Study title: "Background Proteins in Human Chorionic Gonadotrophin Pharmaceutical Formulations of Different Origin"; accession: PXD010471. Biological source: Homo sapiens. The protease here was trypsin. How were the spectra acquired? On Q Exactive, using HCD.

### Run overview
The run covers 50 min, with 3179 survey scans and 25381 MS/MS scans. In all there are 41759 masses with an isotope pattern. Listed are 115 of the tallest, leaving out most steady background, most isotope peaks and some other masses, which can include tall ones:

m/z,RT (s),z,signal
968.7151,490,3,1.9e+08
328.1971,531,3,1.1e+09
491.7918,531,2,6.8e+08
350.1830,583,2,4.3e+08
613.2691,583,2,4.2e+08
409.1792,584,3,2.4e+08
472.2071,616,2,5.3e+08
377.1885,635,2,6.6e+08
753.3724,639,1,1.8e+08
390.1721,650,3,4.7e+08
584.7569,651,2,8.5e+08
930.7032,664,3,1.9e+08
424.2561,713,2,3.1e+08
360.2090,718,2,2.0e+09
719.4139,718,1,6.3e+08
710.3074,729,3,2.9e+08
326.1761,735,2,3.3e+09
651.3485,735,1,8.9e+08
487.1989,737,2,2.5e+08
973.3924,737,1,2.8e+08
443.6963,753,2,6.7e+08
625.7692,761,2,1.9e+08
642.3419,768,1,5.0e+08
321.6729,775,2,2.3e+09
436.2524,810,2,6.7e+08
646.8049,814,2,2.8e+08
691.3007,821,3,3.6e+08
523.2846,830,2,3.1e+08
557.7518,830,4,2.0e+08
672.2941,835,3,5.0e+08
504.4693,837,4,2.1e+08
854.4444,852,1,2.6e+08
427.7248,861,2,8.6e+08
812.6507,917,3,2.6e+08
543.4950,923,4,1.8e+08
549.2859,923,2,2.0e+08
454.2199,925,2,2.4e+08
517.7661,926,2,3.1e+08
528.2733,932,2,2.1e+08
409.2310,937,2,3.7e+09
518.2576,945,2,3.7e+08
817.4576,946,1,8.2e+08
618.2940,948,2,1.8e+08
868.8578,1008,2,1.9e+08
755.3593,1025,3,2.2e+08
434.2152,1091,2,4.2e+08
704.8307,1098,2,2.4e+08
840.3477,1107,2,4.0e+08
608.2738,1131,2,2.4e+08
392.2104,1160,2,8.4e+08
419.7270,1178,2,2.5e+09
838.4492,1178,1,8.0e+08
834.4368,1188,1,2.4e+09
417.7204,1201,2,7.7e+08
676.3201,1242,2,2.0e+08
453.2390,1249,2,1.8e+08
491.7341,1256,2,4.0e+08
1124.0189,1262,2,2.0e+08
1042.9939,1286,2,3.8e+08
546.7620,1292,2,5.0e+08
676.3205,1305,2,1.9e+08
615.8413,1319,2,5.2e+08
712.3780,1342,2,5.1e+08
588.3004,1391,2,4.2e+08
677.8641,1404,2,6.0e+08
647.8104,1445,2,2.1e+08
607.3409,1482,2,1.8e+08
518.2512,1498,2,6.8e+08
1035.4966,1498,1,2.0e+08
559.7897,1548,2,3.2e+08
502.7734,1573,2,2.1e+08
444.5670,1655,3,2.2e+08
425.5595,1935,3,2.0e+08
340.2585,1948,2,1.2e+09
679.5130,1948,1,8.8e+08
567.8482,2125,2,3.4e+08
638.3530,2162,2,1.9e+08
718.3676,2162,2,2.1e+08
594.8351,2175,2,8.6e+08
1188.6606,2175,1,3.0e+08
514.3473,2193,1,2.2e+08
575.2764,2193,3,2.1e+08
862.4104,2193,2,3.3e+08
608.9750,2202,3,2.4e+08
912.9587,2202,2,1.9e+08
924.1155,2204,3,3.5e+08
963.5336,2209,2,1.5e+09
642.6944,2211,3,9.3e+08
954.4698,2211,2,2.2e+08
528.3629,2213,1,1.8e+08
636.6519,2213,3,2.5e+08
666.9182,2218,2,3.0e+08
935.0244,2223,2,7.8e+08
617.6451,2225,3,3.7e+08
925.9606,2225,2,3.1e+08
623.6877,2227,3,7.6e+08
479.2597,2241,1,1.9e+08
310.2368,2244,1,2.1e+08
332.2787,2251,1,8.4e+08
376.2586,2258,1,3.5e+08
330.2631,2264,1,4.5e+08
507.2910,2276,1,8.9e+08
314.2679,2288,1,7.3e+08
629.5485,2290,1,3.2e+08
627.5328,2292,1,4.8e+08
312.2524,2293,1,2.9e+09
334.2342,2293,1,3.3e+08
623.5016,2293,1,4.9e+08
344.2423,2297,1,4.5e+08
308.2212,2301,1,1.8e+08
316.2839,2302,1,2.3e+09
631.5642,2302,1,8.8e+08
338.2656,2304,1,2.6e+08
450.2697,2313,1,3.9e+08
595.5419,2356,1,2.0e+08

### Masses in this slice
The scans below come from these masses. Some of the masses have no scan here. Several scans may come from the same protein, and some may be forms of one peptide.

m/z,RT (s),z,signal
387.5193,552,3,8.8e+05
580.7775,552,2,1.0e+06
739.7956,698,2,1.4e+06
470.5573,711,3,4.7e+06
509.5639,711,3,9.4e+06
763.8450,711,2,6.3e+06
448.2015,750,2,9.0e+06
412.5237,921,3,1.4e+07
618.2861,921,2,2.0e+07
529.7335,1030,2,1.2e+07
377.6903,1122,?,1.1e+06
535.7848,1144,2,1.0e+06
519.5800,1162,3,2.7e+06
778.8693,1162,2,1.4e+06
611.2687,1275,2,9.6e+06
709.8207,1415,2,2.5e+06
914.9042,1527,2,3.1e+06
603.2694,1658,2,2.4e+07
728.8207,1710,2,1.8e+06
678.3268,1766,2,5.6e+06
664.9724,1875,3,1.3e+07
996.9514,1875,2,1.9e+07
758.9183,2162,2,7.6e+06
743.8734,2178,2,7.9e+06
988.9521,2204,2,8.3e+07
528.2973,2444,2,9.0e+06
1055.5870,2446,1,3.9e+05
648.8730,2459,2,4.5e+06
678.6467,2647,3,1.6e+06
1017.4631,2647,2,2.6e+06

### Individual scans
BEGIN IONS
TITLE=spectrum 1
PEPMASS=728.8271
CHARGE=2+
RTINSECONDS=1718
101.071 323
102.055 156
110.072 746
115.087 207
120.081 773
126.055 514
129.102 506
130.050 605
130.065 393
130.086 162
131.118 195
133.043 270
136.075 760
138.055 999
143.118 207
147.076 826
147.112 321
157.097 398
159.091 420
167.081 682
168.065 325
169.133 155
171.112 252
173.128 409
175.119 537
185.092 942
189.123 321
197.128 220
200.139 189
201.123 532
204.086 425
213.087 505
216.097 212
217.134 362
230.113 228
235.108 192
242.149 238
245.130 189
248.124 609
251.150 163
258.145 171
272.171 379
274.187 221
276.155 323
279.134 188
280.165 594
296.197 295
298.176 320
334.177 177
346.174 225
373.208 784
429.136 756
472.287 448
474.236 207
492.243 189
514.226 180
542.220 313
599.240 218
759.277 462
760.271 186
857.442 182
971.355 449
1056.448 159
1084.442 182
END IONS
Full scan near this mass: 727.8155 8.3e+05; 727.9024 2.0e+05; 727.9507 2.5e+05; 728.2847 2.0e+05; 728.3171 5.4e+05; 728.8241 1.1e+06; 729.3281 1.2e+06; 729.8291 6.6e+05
What it could be:
- MC(cam)HIGC(cam)PDIPSLG (high, 99%)
Protein: Secreted Ly-6/uPAR domain-containing protein 2 (SLURP2, P0DP57) (or a close relative)
Assigned peaks: 110.07 = Imm-H | 133.04 = Imm-C(cam) | 171.11 = y2-H2O | 189.12 = y2 | 258.15 = y3-H2O | 276.16 = y3 | 373.21 = y4 | 429.14 = b3 | 514.23 = a4 | 542.22 = b4 | 599.24 = b5 | 759.28 = b6 | 971.36 = b8 | 1056.45 = a9 | 1084.44 = b9

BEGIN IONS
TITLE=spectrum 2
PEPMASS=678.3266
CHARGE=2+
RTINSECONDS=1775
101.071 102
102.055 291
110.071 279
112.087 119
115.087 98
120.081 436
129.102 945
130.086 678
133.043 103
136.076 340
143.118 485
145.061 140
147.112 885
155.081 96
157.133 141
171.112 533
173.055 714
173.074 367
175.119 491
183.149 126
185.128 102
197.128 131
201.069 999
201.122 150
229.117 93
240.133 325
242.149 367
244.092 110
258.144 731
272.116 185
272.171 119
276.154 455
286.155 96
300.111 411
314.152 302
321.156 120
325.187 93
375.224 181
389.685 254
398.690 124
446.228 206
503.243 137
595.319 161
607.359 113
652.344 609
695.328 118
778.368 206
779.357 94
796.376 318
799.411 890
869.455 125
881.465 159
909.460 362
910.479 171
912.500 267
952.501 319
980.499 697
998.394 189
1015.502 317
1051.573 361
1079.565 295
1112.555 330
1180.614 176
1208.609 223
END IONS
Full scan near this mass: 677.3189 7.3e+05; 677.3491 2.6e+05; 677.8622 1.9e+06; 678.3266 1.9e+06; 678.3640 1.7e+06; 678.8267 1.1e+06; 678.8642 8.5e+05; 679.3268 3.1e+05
What it could be:
- DGAPCIFGGTVYR (high, 99%)
Protein: CCN family member 2 (CCN2, P29279)
Assigned peaks: 112.09 = Imm-R-NH3 | 120.08 = Imm-F | 136.08 = Imm-Y | 145.06 = a2 | 173.06 = b2 | 175.12 = y1 | 240.13 = internal-GTV-H2O | 244.09 = b3 | 258.14 = internal-GTV | 314.15 = internal-PCI | 321.16 = y2-NH3 | 595.32 = y5 | 652.34 = y6 | 799.41 = y7 | 912.50 = y8 | 1015.50 = y9 | 1112.56 = y10

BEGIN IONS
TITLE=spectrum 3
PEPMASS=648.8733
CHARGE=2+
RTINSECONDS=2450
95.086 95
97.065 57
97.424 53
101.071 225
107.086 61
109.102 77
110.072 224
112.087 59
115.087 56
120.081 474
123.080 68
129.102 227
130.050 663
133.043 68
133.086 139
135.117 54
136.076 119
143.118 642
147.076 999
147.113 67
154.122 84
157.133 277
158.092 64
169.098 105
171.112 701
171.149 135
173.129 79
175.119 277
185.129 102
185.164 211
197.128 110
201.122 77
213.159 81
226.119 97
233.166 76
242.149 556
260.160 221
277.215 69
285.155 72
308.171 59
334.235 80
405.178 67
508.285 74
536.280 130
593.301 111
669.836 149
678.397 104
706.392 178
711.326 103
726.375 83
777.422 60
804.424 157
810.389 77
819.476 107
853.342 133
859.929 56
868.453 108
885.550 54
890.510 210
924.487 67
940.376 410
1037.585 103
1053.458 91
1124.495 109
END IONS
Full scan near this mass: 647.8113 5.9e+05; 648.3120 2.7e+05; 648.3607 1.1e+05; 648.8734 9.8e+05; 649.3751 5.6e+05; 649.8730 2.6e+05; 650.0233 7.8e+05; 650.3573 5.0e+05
What it could be:
- GLDLHGLLAFIQ (high, 99%)
Protein: Ly6/PLAUR domain-containing protein 3 (LYPD3, O95274)
Assigned peaks: 101.07 = Imm-Q | 110.07 = Imm-H | 120.08 = Imm-F | 130.05 = y1-NH3 | 143.12 = a2 | 147.08 = y1 | 157.13 = internal-LA-CO | 171.11 = b2 | 185.13 = internal-LA | 242.15 = y2-H2O | 260.16 = y2 | 308.17 = internal-LHG | 508.29 = a5 | 536.28 = b5 | 593.30 = b6 | 706.39 = b7 | 819.48 = b8 | 890.51 = b9 | 1037.59 = b10

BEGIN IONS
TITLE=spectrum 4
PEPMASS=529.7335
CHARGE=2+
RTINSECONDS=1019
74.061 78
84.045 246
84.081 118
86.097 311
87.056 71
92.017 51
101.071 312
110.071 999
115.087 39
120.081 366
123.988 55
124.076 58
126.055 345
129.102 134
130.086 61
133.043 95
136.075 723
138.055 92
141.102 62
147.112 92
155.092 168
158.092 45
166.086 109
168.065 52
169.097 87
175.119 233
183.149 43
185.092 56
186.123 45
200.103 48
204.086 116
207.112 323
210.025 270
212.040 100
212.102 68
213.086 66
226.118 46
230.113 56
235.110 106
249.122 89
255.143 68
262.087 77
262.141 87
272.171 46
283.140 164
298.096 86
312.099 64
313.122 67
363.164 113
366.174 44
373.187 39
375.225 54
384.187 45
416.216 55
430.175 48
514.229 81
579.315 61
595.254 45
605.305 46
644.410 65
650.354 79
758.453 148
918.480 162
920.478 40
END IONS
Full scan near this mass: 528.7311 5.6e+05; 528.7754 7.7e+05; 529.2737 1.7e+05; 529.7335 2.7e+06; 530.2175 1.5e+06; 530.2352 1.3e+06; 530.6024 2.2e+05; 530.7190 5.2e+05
What it could be:
- YAQTPANM(ox)F (low, 60%)
Protein: Non-secretory ribonuclease (RNASE2, P10153), if the peptide is right
Assigned peaks: 74.06 = Imm-T | 84.05 = Imm-Q-NH3 | 87.06 = Imm-N | 101.07 = Imm-Q | 120.08 = Imm-F | 136.08 = Imm-Y | 166.09 = y1 | 207.11 = a2 | 235.11 = b2 | 249.12 = y2-CH4SO | 283.14 = internal-PAN | 313.12 = y2 | 363.16 = b3 | 384.19 = internal-TPAN | 430.18 = internal-PANM(ox) | 595.25 = y5

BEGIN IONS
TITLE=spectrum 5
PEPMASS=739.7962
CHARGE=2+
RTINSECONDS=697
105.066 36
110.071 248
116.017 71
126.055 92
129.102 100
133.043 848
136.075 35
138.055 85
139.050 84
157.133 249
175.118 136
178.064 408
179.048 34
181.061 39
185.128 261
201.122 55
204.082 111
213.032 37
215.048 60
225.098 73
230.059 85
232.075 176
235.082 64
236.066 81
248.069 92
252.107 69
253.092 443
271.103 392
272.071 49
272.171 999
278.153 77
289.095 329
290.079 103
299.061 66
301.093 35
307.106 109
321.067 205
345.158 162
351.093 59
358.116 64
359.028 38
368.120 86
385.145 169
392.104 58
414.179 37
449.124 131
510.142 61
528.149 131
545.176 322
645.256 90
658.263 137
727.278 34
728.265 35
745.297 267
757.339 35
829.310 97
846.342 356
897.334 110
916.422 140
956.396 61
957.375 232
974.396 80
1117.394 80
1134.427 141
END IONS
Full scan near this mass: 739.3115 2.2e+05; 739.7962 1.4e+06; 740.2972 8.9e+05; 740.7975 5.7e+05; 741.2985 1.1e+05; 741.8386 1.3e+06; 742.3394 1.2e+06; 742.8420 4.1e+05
What it could be:
- IAC(cam)C(cam)QTSLC(cam)NHD (high, 99%)
Protein: Secreted Ly-6/uPAR domain-containing protein 2 (SLURP2, P0DP57) (or a close relative)
Assigned peaks: 110.07 = Imm-H | 133.04 = Imm-C(cam) | 157.13 = a2 | 185.13 = b2 | 201.12 = internal-SL | 204.08 = internal-AC(cam)-CO | 232.08 = internal-AC(cam) | 252.11 = internal-NH | 253.09 = y2-H2O | 271.10 = y2 | 289.10 = internal-C(cam)Q | 321.07 = internal-C(cam)C(cam) | 345.16 = b3 | 368.12 = y3-NH3 | 385.15 = y3 | 392.10 = internal-AC(cam)C(cam) | 449.12 = internal-C(cam)C(cam)Q | 528.15 = y4-NH3 | 545.18 = y4 | 658.26 = y5 | 727.28 = y6-H2O | 728.27 = y6-NH3 | 745.30 = y6 | 829.31 = y7-NH3 | 846.34 = y7 | 957.38 = y8-NH3 | 974.40 = y8 | 1117.39 = y9-NH3 | 1134.43 = y9

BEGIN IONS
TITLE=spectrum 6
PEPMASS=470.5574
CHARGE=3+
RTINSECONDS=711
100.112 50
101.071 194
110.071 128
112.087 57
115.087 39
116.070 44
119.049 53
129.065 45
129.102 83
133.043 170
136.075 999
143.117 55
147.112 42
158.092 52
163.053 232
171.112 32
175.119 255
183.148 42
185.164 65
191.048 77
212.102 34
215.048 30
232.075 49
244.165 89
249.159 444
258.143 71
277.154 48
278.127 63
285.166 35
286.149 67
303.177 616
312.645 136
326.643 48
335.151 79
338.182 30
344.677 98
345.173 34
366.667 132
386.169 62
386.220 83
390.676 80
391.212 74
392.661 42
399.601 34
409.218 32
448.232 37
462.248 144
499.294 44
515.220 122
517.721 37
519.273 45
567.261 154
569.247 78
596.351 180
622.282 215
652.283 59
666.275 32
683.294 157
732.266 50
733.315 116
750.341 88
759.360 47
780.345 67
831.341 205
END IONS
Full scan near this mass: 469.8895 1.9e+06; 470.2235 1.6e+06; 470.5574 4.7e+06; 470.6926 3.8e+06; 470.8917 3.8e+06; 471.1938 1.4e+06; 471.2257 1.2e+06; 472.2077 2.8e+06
What it could be:
- YIVAC(cam)DNRDQR (high, 99%)
Protein: Non-secretory ribonuclease (RNASE2, P10153)
Assigned peaks: 101.07 = Imm-Q | 112.09 = Imm-R-NH3 | 133.04 = Imm-C(cam) | 136.08 = Imm-Y | 158.09 = y1-NH3 | 175.12 = y1 | 249.16 = a2 | 277.15 = b2 | 285.17 = y2-H2O | 286.15 = y2-NH3 | 303.18 = y2 | 344.68 = y5++ | 517.72 = y8++ | 567.26 = y9++

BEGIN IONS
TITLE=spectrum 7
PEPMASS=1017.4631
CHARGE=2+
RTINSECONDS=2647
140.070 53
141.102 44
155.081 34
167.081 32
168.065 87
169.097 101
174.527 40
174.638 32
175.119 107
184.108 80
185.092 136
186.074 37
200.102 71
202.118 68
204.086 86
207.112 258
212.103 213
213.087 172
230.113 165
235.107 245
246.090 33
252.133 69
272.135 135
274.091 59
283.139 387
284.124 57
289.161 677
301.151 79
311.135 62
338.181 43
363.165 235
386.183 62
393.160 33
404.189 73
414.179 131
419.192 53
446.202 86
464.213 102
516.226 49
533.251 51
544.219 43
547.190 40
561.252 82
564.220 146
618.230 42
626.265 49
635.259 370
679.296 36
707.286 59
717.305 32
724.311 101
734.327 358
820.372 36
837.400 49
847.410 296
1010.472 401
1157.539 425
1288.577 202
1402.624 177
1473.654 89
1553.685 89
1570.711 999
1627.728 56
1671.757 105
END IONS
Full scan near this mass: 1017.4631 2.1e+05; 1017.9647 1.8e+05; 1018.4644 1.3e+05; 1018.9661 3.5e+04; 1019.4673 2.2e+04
What it could be:
- YAQTPANMFYIVAC(cam)DNR (high, 99%)
Protein: Non-secretory ribonuclease (RNASE2, P10153)
Assigned peaks: 141.10 = internal-PA-CO | 169.10 = internal-PA | 175.12 = y1 | 200.10 = internal-AQ | 202.12 = internal-QT-CO | 207.11 = a2 | 212.10 = internal-QT-H2O | 230.11 = internal-QT | 235.11 = b2 | 246.09 = internal-NM | 272.14 = y2-NH3 | 283.14 = internal-PAN | 289.16 = y2 | 301.15 = internal-AQT | 363.17 = b3 | 393.16 = internal-NMF | 404.19 = y3 | 414.18 = internal-PANM | 446.20 = b4-H2O | 464.21 = b4 | 547.19 = y4-NH3 | 561.25 = internal-PANMF | 564.22 = y4 | 618.23 = y5-NH3 | 635.26 = y5 | 724.31 = internal-PANMFY | 734.33 = y6 | 847.41 = y7 | 1010.47 = y8 | 1157.54 = y9 | 1288.58 = y10 | 1402.62 = y11 | 1473.65 = y12 | 1553.69 = y13-NH3 | 1570.71 = y13 | 1671.76 = y14

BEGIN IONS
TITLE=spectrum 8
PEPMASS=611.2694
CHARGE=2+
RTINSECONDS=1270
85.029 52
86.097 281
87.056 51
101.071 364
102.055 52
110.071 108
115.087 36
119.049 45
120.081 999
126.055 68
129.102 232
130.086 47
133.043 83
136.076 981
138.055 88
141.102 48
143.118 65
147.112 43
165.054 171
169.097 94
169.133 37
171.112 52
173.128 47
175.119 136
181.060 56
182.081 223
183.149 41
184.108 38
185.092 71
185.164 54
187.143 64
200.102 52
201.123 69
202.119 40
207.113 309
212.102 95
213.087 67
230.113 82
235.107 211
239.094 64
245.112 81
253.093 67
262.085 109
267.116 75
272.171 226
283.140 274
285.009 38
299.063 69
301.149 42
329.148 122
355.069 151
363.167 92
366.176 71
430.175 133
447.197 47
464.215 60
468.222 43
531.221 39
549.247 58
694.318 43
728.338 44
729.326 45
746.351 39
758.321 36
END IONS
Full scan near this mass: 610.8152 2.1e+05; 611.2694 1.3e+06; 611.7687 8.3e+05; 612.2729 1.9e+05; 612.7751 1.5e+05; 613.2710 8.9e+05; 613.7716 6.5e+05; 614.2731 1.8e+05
Relative to scan 7, this peptide measures about 812.39 Da lighter. Recurring here: scan 7's b2, b3 and b4. Shifted by that mass: scan 7's y13 to 758.32 (y6 here).
What it could be:
- YAQTPANM(ox)FY (medium, 80%)
Protein: Non-secretory ribonuclease (RNASE2, P10153), if the peptide is right
Assigned peaks: 87.06 = Imm-N | 101.07 = Imm-Q | 120.08 = Imm-F | 136.08 = Imm-Y | 141.10 = internal-PA-CO | 169.10 = internal-PA | 182.08 = y1 | 200.10 = internal-AQ | 202.12 = internal-QT-CO | 207.11 = a2 | 212.10 = internal-QT-H2O | 230.11 = internal-QT | 235.11 = b2 | 262.09 = internal-NM(ox) | 283.14 = internal-PAN | 301.15 = internal-AQT | 329.15 = y2 | 363.17 = b3 | 430.18 = internal-PANM(ox) | 464.22 = b4 | 694.32 = y6-CH4SO | 728.34 = b7-H2O | 729.33 = b7-NH3 | 746.35 = b7 | 758.32 = y6

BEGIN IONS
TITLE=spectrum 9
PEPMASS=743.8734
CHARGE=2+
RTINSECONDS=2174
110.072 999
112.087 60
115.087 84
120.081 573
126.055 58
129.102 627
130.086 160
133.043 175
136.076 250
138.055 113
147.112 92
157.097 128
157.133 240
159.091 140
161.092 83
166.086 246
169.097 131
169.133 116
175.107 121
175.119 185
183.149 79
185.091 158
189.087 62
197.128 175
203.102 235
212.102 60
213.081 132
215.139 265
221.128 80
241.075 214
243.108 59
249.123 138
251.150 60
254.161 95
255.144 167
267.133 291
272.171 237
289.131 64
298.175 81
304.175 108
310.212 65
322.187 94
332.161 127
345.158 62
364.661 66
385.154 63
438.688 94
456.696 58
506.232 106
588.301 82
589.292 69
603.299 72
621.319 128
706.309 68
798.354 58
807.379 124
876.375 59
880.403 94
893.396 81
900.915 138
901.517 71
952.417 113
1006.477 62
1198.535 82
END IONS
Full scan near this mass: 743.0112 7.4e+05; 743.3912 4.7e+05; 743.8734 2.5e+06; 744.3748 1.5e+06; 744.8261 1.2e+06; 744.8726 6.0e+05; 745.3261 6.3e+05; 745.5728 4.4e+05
What it could be:
- C(cam)KNQNTFLLTTF (medium, 80%)
Protein: Non-secretory ribonuclease (RNASE2, P10153), if the peptide is right
Assigned peaks: 120.08 = Imm-F | 133.04 = a1 | 166.09 = y1 | 249.12 = y2-H2O | 267.13 = y2 | 289.13 = b2 | 364.66 = b6-H2O++ | 438.69 = b7-NH3++ | 893.40 = b7 | 1006.48 = b8

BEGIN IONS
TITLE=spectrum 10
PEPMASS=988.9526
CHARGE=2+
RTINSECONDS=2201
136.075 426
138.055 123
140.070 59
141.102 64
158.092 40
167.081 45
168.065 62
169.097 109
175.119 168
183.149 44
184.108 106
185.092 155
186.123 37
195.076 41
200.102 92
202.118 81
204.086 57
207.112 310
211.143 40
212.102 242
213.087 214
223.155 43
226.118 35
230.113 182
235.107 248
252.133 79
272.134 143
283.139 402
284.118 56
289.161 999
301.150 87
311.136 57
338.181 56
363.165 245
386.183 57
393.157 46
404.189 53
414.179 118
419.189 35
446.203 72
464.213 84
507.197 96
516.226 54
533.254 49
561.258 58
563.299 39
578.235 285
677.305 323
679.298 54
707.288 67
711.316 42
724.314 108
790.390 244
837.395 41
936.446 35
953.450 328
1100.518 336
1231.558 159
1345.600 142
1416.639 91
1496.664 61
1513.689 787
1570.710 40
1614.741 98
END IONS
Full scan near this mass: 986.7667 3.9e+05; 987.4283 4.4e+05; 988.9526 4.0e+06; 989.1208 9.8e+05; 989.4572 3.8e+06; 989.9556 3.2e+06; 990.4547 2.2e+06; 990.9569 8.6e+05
Relative to scan 7, the neutral mass is about 57.02 Da lighter. The peaks in common include that scan's b2, b3, b4, y1, y2 and y3. Shifted by that mass: that scan's y4 to 507.20, y5 to 578.24, y6 to 677.31, y7 to 790.39, y8 to 953.45.
What it could be:
- YAQTPANMFYIVACDNR (high, 99%)
Protein: Non-secretory ribonuclease (RNASE2, P10153)
Assigned peaks: 136.08 = Imm-Y | 141.10 = internal-PA-CO | 158.09 = y1-NH3 | 169.10 = internal-PA | 175.12 = y1 | 200.10 = internal-AQ | 202.12 = internal-QT-CO | 207.11 = a2 | 212.10 = internal-QT-H2O | 230.11 = internal-QT | 235.11 = b2 | 272.13 = y2-NH3 | 283.14 = internal-PAN | 289.16 = y2 | 301.15 = internal-AQT | 311.14 = internal-FY | 363.17 = b3 | 393.16 = internal-NMF | 404.19 = y3 | 414.18 = internal-PANM | 446.20 = b4-H2O | 464.21 = b4 | 507.20 = y4 | 578.24 = y5 | 677.31 = y6 | 724.31 = internal-PANMFY | 790.39 = y7 | 953.45 = y8 | 1100.52 = y9 | 1231.56 = y10 | 1345.60 = y11 | 1416.64 = y12 | 1496.66 = y13-NH3 | 1513.69 = y13 | 1614.74 = y14

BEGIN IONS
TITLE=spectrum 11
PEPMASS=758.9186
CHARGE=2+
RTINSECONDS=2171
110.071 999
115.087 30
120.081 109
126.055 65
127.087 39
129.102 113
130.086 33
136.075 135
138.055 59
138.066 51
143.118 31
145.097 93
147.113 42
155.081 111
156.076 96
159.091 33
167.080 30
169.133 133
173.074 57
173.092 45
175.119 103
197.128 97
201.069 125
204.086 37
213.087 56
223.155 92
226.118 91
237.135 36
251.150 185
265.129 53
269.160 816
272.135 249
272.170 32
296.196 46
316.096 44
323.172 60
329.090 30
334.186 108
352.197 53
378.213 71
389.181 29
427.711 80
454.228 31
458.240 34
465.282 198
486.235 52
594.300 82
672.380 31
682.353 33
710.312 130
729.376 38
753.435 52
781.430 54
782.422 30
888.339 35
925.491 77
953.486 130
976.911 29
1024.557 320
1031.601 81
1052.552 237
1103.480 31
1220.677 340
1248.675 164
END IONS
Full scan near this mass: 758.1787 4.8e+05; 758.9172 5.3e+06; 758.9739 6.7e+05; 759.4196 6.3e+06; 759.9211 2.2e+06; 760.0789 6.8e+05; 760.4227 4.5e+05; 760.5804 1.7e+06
What it could be:
- RDPPQYPVVPVHL (high, 99%)
Protein: Non-secretory ribonuclease (RNASE2, P10153)
Assigned peaks: 110.07 = Imm-H | 136.08 = Imm-Y | 169.13 = internal-PV-CO | 197.13 = internal-PV | 213.09 = internal-DP | 226.12 = internal-PQ | 237.14 = internal-VH | 251.15 = y2-H2O | 269.16 = y2 | 272.14 = b2 | 296.20 = internal-PVV | 323.17 = internal-PPQ | 334.19 = internal-PVH | 389.18 = internal-PQY | 427.71 = b7++ | 465.28 = y4 | 486.24 = internal-PPQY | 594.30 = b5 | 682.35 = internal-PPQYPV | 925.49 = a8 | 953.49 = b8 | 1024.56 = a9 | 1052.55 = b9 | 1220.68 = a11 | 1248.68 = b11

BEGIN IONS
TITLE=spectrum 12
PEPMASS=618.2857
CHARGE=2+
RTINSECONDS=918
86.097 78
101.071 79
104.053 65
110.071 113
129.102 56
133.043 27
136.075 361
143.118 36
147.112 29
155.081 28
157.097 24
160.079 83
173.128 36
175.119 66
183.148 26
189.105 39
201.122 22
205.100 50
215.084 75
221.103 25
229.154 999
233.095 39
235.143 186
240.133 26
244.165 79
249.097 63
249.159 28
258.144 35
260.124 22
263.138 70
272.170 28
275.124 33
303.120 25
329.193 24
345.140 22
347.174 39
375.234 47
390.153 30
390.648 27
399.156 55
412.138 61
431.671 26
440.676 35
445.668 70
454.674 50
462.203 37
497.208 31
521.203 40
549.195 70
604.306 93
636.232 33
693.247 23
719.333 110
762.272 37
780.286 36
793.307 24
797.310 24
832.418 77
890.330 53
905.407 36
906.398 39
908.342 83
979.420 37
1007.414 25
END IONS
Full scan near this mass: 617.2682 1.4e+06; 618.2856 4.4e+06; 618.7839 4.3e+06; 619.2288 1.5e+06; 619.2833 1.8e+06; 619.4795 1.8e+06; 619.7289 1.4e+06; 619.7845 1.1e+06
What it could be:
- NC(cam)HHSGSQVPL (high, 99%)
Protein: Non-secretory ribonuclease (RNASE2, P10153)
Assigned peaks: 86.10 = Imm-L/I | 101.07 = Imm-Q | 110.07 = Imm-H | 133.04 = Imm-C(cam) | 229.15 = y2 | 275.12 = internal-HH | 390.65 = b7++ | 412.14 = b3 | 445.67 = b8-H2O++ | 454.67 = b8++ | 521.20 = a4 | 549.20 = b4 | 636.23 = b5 | 693.25 = b6 | 762.27 = b7-H2O | 780.29 = b7 | 890.33 = b8-H2O | 908.34 = b8 | 979.42 = a9 | 1007.41 = b9

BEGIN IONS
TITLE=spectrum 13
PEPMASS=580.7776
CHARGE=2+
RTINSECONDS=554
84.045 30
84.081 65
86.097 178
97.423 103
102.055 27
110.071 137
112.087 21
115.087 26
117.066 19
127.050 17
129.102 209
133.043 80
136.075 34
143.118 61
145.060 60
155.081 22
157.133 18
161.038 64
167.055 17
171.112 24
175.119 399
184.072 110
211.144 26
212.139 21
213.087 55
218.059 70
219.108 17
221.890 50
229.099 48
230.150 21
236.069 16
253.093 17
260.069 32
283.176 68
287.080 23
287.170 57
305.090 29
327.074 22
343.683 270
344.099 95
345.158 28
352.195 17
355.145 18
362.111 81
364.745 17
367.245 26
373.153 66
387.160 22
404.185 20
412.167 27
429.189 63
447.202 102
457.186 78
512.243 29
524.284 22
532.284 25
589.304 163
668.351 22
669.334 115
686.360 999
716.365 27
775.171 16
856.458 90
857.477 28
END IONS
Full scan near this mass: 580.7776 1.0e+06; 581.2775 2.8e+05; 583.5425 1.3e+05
What it could be:
- C(cam)GSGLPGKNDR (high, 99%)
Protein: Ly6/PLAUR domain-containing protein 3 (LYPD3, O95274)
Assigned peaks: 84.08 = Imm-K-NH3 | 86.10 = Imm-L/I | 112.09 = Imm-R-NH3 | 117.07 = internal-GS-CO | 127.05 = internal-GS-H2O | 133.04 = a1 | 143.12 = internal-GL-CO | 145.06 = internal-GS | 155.08 = internal-PG | 171.11 = internal-GL | 175.12 = y1 | 211.14 = internal-LP | 218.06 = b2 | 283.18 = internal-PGK | 287.08 = b3-H2O | 305.09 = b3 | 343.68 = y6++ | 344.10 = b4-H2O | 362.11 = b4 | 387.16 = y3-NH3 | 404.19 = y3 | 457.19 = b5-H2O | 512.24 = internal-PGKND | 532.28 = y4 | 589.30 = y5 | 668.35 = y6-H2O | 669.33 = y6-NH3 | 686.36 = y6 | 856.46 = y8

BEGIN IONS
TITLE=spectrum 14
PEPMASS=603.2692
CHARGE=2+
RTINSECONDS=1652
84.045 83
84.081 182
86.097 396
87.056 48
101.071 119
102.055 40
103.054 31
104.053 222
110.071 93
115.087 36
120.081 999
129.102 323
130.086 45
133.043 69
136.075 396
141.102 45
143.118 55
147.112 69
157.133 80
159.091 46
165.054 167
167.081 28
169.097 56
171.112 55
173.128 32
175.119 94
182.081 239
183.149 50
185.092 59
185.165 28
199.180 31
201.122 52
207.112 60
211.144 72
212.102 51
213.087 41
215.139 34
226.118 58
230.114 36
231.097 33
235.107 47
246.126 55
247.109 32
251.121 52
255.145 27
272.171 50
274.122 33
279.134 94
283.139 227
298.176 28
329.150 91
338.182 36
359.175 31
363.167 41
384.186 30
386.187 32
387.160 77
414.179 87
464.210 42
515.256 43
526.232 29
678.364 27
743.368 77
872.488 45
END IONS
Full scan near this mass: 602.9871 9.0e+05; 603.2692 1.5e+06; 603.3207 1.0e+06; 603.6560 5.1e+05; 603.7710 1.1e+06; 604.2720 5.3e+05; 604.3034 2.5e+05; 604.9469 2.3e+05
Compared with scan 10, the neutral mass is about 771.37 Da lighter. Shared peaks include that scan's b2, b3 and b4. Shifted by that mass: scan 10's y8 to 182.08 (y1 here), y9 to 329.15 (y2 here).
What it could be:
- YAQTPANMFY (medium, 65%)
Protein: Non-secretory ribonuclease (RNASE2, P10153), if the peptide is right
Assigned peaks: 84.05 = Imm-Q-NH3 | 87.06 = Imm-N | 101.07 = Imm-Q | 104.05 = Imm-M | 120.08 = Imm-F | 136.08 = Imm-Y | 182.08 = y1 | 207.11 = a2 | 235.11 = b2 | 283.14 = internal-PAN | 329.15 = y2 | 363.17 = b3 | 384.19 = internal-TPAN | 414.18 = internal-PANM | 464.21 = b4

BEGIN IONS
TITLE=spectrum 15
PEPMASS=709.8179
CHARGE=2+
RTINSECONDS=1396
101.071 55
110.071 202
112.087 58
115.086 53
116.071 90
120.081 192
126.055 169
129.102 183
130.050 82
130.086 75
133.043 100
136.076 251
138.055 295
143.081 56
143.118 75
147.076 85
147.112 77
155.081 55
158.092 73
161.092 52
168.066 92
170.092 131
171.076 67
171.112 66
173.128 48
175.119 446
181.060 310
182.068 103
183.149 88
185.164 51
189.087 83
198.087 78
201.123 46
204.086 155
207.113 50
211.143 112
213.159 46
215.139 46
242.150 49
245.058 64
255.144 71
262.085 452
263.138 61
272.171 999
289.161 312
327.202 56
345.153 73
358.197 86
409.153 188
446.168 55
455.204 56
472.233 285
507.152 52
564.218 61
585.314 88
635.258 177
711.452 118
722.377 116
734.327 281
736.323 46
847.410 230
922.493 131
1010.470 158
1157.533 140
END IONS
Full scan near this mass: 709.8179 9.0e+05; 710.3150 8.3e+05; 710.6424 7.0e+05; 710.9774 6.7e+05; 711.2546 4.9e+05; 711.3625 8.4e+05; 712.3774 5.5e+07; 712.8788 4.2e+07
Relative to scan 7, the neutral mass is about 615.29 Da lighter. Shared peaks include that scan's y1, y2, y4, y5, y6, y7, y8 and y9.
What it could be:
- NM(ox)FYIVAC(cam)DNR (high, 99%)
Protein: Non-secretory ribonuclease (RNASE2, P10153)
Assigned peaks: 112.09 = Imm-R-NH3 | 120.08 = Imm-F | 133.04 = Imm-C(cam) | 136.08 = Imm-Y | 158.09 = y1-NH3 | 175.12 = y1 | 198.09 = b2-CH4SO | 245.06 = b2-NH3 | 262.09 = b2 | 289.16 = y2 | 345.15 = b3-CH4SO | 409.15 = b3 | 446.17 = internal-VAC(cam)D | 564.22 = y4 | 635.26 = y5 | 734.33 = y6 | 847.41 = y7 | 1010.47 = y8 | 1157.53 = y9

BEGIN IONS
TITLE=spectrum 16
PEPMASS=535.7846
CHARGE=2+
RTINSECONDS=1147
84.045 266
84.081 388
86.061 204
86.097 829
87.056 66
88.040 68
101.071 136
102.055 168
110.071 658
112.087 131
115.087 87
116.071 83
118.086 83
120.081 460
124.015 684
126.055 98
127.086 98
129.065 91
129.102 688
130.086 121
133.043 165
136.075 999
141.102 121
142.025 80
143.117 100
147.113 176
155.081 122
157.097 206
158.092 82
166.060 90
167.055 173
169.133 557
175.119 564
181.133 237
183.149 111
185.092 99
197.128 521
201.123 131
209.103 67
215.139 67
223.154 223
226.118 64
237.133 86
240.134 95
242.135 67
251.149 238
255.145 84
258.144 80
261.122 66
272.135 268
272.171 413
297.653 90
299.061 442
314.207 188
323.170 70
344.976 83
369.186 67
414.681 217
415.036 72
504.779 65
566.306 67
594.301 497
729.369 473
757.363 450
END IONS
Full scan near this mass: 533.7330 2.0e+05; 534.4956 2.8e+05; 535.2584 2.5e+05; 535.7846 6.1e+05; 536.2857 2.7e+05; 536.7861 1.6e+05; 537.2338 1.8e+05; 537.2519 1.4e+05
What it could be:
- RDPPQYPVV (low, 50%)
Protein: Non-secretory ribonuclease (RNASE2, P10153), if the peptide is right
Assigned peaks: 84.05 = Imm-Q-NH3 | 88.04 = Imm-D | 101.07 = Imm-Q | 112.09 = Imm-R-NH3 | 118.09 = y1 | 136.08 = Imm-Y | 272.14 = b2 | 297.65 = b5++ | 314.21 = y3 | 369.19 = b3 | 566.31 = a5 | 594.30 = b5 | 729.37 = a6 | 757.36 = b6

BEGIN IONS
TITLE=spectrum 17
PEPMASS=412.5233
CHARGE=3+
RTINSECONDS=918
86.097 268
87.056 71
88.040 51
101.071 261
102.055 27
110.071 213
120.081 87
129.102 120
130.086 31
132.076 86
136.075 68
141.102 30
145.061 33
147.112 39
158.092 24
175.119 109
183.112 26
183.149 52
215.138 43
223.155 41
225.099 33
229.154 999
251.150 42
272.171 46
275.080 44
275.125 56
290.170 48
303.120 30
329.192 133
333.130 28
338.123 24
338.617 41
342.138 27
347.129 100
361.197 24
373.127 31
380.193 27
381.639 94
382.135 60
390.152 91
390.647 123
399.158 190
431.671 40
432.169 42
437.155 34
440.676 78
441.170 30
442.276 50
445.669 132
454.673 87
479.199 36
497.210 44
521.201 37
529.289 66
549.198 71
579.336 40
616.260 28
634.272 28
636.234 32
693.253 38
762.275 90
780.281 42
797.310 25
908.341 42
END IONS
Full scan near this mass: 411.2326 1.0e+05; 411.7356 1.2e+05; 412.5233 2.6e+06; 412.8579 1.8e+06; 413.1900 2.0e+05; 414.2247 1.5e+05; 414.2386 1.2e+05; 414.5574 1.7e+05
The same neutral mass as scan 12, at another charge and at about the same time. Shared peaks include scan 12's b4, b5, b6, b7, b7++, b8, b8++ and y2.
What it could be:
- NC(cam)HHSGSQVPL (high, 99%)
Protein: Non-secretory ribonuclease (RNASE2, P10153)
Assigned peaks: 86.10 = Imm-L/I | 87.06 = a1 | 101.07 = Imm-Q | 110.07 = Imm-H | 145.06 = internal-SG | 225.10 = internal-HS | 229.15 = y2 | 275.08 = b2 | 275.13 = internal-HH | 338.12 = b6-H2O++ | 338.62 = b6-NH3++ | 347.13 = b6++ | 381.64 = b7-H2O++ | 382.14 = b7-NH3++ | 390.65 = b7++ | 445.67 = b8-H2O++ | 454.67 = b8++ | 521.20 = a4 | 549.20 = b4 | 636.23 = b5 | 693.25 = b6 | 762.28 = b7-H2O | 780.28 = b7 | 908.34 = b8

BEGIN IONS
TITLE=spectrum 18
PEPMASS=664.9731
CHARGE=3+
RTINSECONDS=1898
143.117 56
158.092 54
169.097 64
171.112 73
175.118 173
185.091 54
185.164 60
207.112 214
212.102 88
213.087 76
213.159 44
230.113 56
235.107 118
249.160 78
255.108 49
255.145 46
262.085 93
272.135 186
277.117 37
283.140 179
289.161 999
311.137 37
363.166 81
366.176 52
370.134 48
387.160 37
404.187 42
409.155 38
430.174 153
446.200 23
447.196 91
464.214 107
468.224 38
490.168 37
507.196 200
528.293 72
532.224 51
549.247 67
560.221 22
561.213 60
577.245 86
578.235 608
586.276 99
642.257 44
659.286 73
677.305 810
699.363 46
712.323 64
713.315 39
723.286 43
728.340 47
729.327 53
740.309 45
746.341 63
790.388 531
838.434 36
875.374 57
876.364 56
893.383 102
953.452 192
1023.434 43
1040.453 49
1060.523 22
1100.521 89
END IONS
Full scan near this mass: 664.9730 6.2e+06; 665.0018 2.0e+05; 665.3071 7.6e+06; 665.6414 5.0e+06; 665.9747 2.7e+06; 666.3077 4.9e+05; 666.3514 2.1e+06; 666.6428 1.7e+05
Against scan 10, the neutral mass is about 16.01 Da heavier. Shared peaks include that scan's y2, y3, y4, y5, y6, y7, y8 and y9.
What it could be:
- YAQTPANM(ox)FYIVACDNR (high, 98%)
Protein: Non-secretory ribonuclease (RNASE2, P10153)
Assigned peaks: 143.12 = internal-VA-CO | 158.09 = y1-NH3 | 169.10 = internal-PA | 171.11 = internal-VA | 175.12 = y1 | 185.16 = internal-IV-CO | 207.11 = a2 | 212.10 = internal-QT-H2O | 213.16 = internal-IV | 230.11 = internal-QT | 235.11 = b2 | 262.09 = internal-NM(ox) | 272.14 = y2-NH3 | 283.14 = internal-PAN | 289.16 = y2 | 311.14 = internal-FY | 363.17 = b3 | 387.16 = y3-NH3 | 404.19 = y3 | 409.16 = internal-NM(ox)F | 430.17 = internal-PANM(ox) | 446.20 = b4-H2O | 464.21 = b4 | 468.22 = y8-H2O++ | 490.17 = y4-NH3 | 507.20 = y4 | 560.22 = y5-H2O | 561.21 = y5-NH3 | 577.25 = internal-PANM(ox)F | 578.24 = y5 | 659.29 = p-NH3+++ | 677.31 = y6 | 728.34 = b7-H2O | 729.33 = b7-NH3 | 740.31 = internal-PANM(ox)FY | 746.34 = b7 | 790.39 = y7 | 875.37 = b8-H2O | 876.36 = b8-NH3 | 893.38 = b8 | 953.45 = y8 | 1023.43 = b9-NH3 | 1040.45 = b9 | 1100.52 = y9

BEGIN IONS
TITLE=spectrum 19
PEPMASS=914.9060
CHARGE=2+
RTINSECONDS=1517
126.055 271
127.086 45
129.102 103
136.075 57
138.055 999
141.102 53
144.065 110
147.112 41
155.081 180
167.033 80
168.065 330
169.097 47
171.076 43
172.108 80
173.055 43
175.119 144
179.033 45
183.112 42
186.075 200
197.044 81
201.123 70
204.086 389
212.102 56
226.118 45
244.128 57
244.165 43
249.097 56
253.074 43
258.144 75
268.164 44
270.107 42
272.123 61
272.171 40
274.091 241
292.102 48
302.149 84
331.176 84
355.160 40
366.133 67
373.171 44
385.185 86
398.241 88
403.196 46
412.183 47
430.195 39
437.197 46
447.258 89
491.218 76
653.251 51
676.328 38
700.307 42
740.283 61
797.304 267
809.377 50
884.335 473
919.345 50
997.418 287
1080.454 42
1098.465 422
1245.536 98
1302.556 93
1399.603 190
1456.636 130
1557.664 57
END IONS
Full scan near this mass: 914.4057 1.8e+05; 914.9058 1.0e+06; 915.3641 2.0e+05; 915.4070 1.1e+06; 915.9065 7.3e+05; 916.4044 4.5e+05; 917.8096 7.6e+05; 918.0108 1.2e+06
What it could be:
- DGVTGPGFTLSGSCCQGSR (high, 99%)
Protein: Ly6/PLAUR domain-containing protein 3 (LYPD3, O95274)
Assigned peaks: 173.06 = b2 | 175.12 = y1 | 212.10 = internal-GPG | 244.13 = a3 | 258.14 = internal-GVT | 272.12 = b3 | 302.15 = y3-NH3 | 355.16 = b4-H2O | 373.17 = b4 | 403.20 = internal-PGFT | 412.18 = b5-H2O | 430.20 = b5 | 653.25 = y6 | 700.31 = y14++ | 740.28 = y7 | 797.30 = y8 | 884.34 = y9 | 997.42 = y10 | 1080.45 = y11-H2O | 1098.47 = y11 | 1245.54 = y12 | 1302.56 = y13 | 1399.60 = y14 | 1456.64 = y15 | 1557.66 = y16

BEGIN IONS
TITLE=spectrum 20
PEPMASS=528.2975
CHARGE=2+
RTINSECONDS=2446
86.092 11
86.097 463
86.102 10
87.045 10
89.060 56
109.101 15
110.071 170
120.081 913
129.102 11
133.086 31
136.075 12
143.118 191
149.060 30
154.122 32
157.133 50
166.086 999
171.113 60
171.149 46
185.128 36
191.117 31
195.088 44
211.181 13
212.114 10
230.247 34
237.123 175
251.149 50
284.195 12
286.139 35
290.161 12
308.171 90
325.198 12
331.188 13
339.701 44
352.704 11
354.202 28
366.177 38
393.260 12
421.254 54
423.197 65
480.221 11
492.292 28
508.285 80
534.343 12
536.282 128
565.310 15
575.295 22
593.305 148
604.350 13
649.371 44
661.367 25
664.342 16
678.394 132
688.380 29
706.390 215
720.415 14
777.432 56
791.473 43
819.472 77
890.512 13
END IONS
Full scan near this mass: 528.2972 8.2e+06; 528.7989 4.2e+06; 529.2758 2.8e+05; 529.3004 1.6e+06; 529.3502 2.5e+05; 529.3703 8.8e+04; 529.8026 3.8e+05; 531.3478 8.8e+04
Against scan 3, the neutral mass is about 241.15 Da lighter. Recurring here: that scan's b2, b5, b6, b7, b8 and b9.
What it could be:
- GLDLHGLLAF (fairly high, 90%)
- GLDHLGLLAF (very low, 10%)
Protein: Ly6/PLAUR domain-containing protein 3 (LYPD3, O95274)
Assigned peaks (first sequence): 86.10 = Imm-L/I | 110.07 = Imm-H | 120.08 = Imm-F | 143.12 = a2 | 157.13 = internal-LA-CO | 166.09 = y1 | 171.11 = b2 | 185.13 = internal-LA | 195.09 = internal-HG | 237.12 = y2 | 251.15 = internal-LH | 284.20 = internal-GLL | 286.14 = b3 | 308.17 = internal-LHG | 366.18 = internal-DLH | 421.25 = internal-LHGL | 423.20 = internal-DLHG | 508.29 = a5 | 536.28 = b5 | 565.31 = a6 | 575.30 = b6-H2O | 593.31 = b6 | 678.39 = a7 | 688.38 = b7-H2O | 706.39 = b7 | 791.47 = a8 | 819.47 = b8 | 890.51 = b9

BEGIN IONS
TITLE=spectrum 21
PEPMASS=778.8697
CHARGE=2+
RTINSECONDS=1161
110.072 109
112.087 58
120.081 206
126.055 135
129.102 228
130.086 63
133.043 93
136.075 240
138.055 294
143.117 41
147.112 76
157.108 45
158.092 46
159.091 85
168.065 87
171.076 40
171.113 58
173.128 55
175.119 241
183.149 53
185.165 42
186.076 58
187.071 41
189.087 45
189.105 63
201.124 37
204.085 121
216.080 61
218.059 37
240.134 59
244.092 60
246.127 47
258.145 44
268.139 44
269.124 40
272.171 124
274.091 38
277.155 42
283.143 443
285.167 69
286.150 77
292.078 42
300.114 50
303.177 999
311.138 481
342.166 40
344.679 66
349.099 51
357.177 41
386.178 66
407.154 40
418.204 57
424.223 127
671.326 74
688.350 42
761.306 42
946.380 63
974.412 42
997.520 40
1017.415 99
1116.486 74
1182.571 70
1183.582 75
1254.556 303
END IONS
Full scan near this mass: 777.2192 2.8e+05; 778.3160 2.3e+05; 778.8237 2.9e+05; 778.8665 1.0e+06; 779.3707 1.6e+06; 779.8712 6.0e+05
Against scan 6, the neutral mass is about 147.07 Da heavier. Shared peaks include that scan's y1 and y2. Moved by the same mass: scan 6's b2 to 424.22 (b3 here).
What it could be:
- FYIVAC(cam)DNRDQR (high, 99%)
Protein: Non-secretory ribonuclease (RNASE2, P10153)
Assigned peaks: 112.09 = Imm-R-NH3 | 120.08 = Imm-F | 133.04 = Imm-C(cam) | 136.08 = Imm-Y | 143.12 = internal-VA-CO | 157.11 = y1-H2O | 158.09 = y1-NH3 | 171.11 = internal-VA | 175.12 = y1 | 244.09 = internal-DQ | 277.16 = internal-YI | 283.14 = a2 | 285.17 = y2-H2O | 286.15 = y2-NH3 | 303.18 = y2 | 311.14 = b2 | 386.18 = internal-DNR | 418.20 = y3 | 424.22 = b3 | 671.33 = y5-NH3 | 688.35 = y5 | 946.38 = y7-NH3 | 1017.42 = y8-NH3 | 1116.49 = y9-NH3 | 1254.56 = b10

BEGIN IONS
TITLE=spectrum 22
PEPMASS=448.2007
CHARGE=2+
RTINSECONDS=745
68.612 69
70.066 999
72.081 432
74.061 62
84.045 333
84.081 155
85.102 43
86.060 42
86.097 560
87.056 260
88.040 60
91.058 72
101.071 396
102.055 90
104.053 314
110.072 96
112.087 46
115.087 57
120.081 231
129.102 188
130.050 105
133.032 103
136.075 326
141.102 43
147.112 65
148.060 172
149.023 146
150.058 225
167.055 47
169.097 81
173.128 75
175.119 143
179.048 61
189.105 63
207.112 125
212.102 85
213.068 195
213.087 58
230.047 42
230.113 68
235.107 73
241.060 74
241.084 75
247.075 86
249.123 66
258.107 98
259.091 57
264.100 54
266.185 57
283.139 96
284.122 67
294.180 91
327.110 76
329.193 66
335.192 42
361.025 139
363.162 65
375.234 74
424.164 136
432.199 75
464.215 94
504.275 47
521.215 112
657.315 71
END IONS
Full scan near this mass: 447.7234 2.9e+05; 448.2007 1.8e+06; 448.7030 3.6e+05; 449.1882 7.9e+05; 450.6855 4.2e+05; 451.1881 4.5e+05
Relative to scan 10, the neutral mass is about 1081.50 Da lighter. Recurring here: that scan's b2, b3 and b4. Moved by the same mass: scan 10's y10 to 150.06 (y1 here), y11 to 264.10 (y2 here).
What it could be:
- YAQTPANM (medium, 70%)
Protein: Non-secretory ribonuclease (RNASE2, P10153), if the peptide is right
Assigned peaks: 70.07 = Imm-P | 74.06 = Imm-T | 84.05 = Imm-Q-NH3 | 87.06 = Imm-N | 101.07 = Imm-Q | 104.05 = Imm-M | 136.08 = Imm-Y | 150.06 = y1 | 207.11 = a2 | 235.11 = b2 | 247.08 = y2-NH3 | 264.10 = y2 | 283.14 = internal-PAN | 363.16 = b3 | 464.22 = b4

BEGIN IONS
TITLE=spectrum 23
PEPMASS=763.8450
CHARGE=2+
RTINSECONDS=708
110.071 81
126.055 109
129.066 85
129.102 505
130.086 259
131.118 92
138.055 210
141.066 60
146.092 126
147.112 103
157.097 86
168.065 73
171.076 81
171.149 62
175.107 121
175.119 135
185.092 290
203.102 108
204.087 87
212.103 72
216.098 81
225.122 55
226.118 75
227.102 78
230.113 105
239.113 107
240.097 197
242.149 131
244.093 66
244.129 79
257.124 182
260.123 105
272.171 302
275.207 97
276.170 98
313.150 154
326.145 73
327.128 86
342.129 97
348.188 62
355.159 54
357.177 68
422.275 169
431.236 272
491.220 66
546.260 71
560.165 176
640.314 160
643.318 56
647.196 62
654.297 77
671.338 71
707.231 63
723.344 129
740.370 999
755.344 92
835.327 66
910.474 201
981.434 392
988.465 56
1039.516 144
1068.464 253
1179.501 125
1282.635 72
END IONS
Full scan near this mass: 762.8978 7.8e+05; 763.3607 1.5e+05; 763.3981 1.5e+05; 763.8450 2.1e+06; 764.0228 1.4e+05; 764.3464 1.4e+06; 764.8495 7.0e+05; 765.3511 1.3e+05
What it could be:
- TTQQSPEDCDFKK (high, 99%)
Protein: Cathelicidin antimicrobial peptide (CAMP, P49913)
Assigned peaks: 129.10 = y1-H2O | 130.09 = y1-NH3 | 147.11 = y1 | 175.11 = a2 | 185.09 = b2-H2O | 203.10 = b2 | 275.21 = y2 | 313.15 = b3-H2O | 342.13 = internal-PED | 422.28 = y3 | 491.22 = y8++ | 560.17 = internal-PEDCD | 640.31 = y5 | 707.23 = internal-PEDCDF | 755.34 = y6 | 981.43 = y8 | 1068.46 = y9 | 1179.50 = y10-NH3

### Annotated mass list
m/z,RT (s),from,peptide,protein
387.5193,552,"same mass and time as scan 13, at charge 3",C(cam)GSGLPGKNDR,LYPD3
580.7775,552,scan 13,C(cam)GSGLPGKNDR,LYPD3
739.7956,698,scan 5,IAC(cam)C(cam)QTSLC(cam)NHD,SLURP2 (or a close relative)
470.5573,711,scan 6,YIVAC(cam)DNRDQR,RNASE2
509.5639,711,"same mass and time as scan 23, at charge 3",TTQQSPEDCDFKK,CAMP
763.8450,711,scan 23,TTQQSPEDCDFKK,CAMP
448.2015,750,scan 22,YAQTPANM (uncertain),"RNASE2, if the peptide is right"
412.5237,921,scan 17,NC(cam)HHSGSQVPL,RNASE2
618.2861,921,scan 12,NC(cam)HHSGSQVPL,RNASE2
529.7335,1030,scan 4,YAQTPANM(ox)F (uncertain),"RNASE2, if the peptide is right"
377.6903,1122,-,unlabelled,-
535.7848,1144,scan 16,RDPPQYPVV (only a guess),"RNASE2, if the peptide is right"
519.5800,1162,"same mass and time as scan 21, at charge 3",FYIVAC(cam)DNRDQR,RNASE2
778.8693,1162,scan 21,FYIVAC(cam)DNRDQR,RNASE2
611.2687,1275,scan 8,YAQTPANM(ox)FY (uncertain),"RNASE2, if the peptide is right"
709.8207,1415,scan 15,NM(ox)FYIVAC(cam)DNR,RNASE2
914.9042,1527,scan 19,DGVTGPGFTLSGSCCQGSR,LYPD3
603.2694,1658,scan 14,YAQTPANMFY (uncertain),"RNASE2, if the peptide is right"
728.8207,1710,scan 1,MC(cam)HIGC(cam)PDIPSLG,SLURP2 (or a close relative)
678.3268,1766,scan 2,DGAPCIFGGTVYR,CCN2
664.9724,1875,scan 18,YAQTPANM(ox)FYIVACDNR,RNASE2
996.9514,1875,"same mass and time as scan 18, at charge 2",YAQTPANM(ox)FYIVACDNR,RNASE2
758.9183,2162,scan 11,RDPPQYPVVPVHL,RNASE2
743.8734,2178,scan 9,C(cam)KNQNTFLLTTF (uncertain),"RNASE2, if the peptide is right"
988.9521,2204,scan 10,YAQTPANMFYIVACDNR,RNASE2
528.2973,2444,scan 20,GLDLHGLLAF,LYPD3
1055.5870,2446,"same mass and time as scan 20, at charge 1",GLDLHGLLAF,LYPD3
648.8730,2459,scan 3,GLDLHGLLAFIQ,LYPD3
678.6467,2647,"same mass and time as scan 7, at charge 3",YAQTPANMFYIVAC(cam)DNR,RNASE2
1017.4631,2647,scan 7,YAQTPANMFYIVAC(cam)DNR,RNASE2

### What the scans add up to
- Scans 1 and 5: 2 peptides of Secreted Ly-6/uPAR domain-containing protein 2 (SLURP2, P0DP57). These scans cover residues 67-79 and 86-97 of its 97 residues. Each could also come from a close relative.
- Scans 3, 13, 19 and 20: 4 peptides of Ly6/PLAUR domain-containing protein 3 (LYPD3, O95274). These scans cover residues 82-104 and 202-220 of its 346 residues.
- Scans 6, 7, 10, 11, 12, 15, 17, 18 and 21: 6 peptides of Non-secretory ribonuclease (RNASE2, P10153). These scans cover residues 97-107 and 125-157 of its 161 residues. Scans 4, 8, 9, 14, 16 and 22 may belong here too.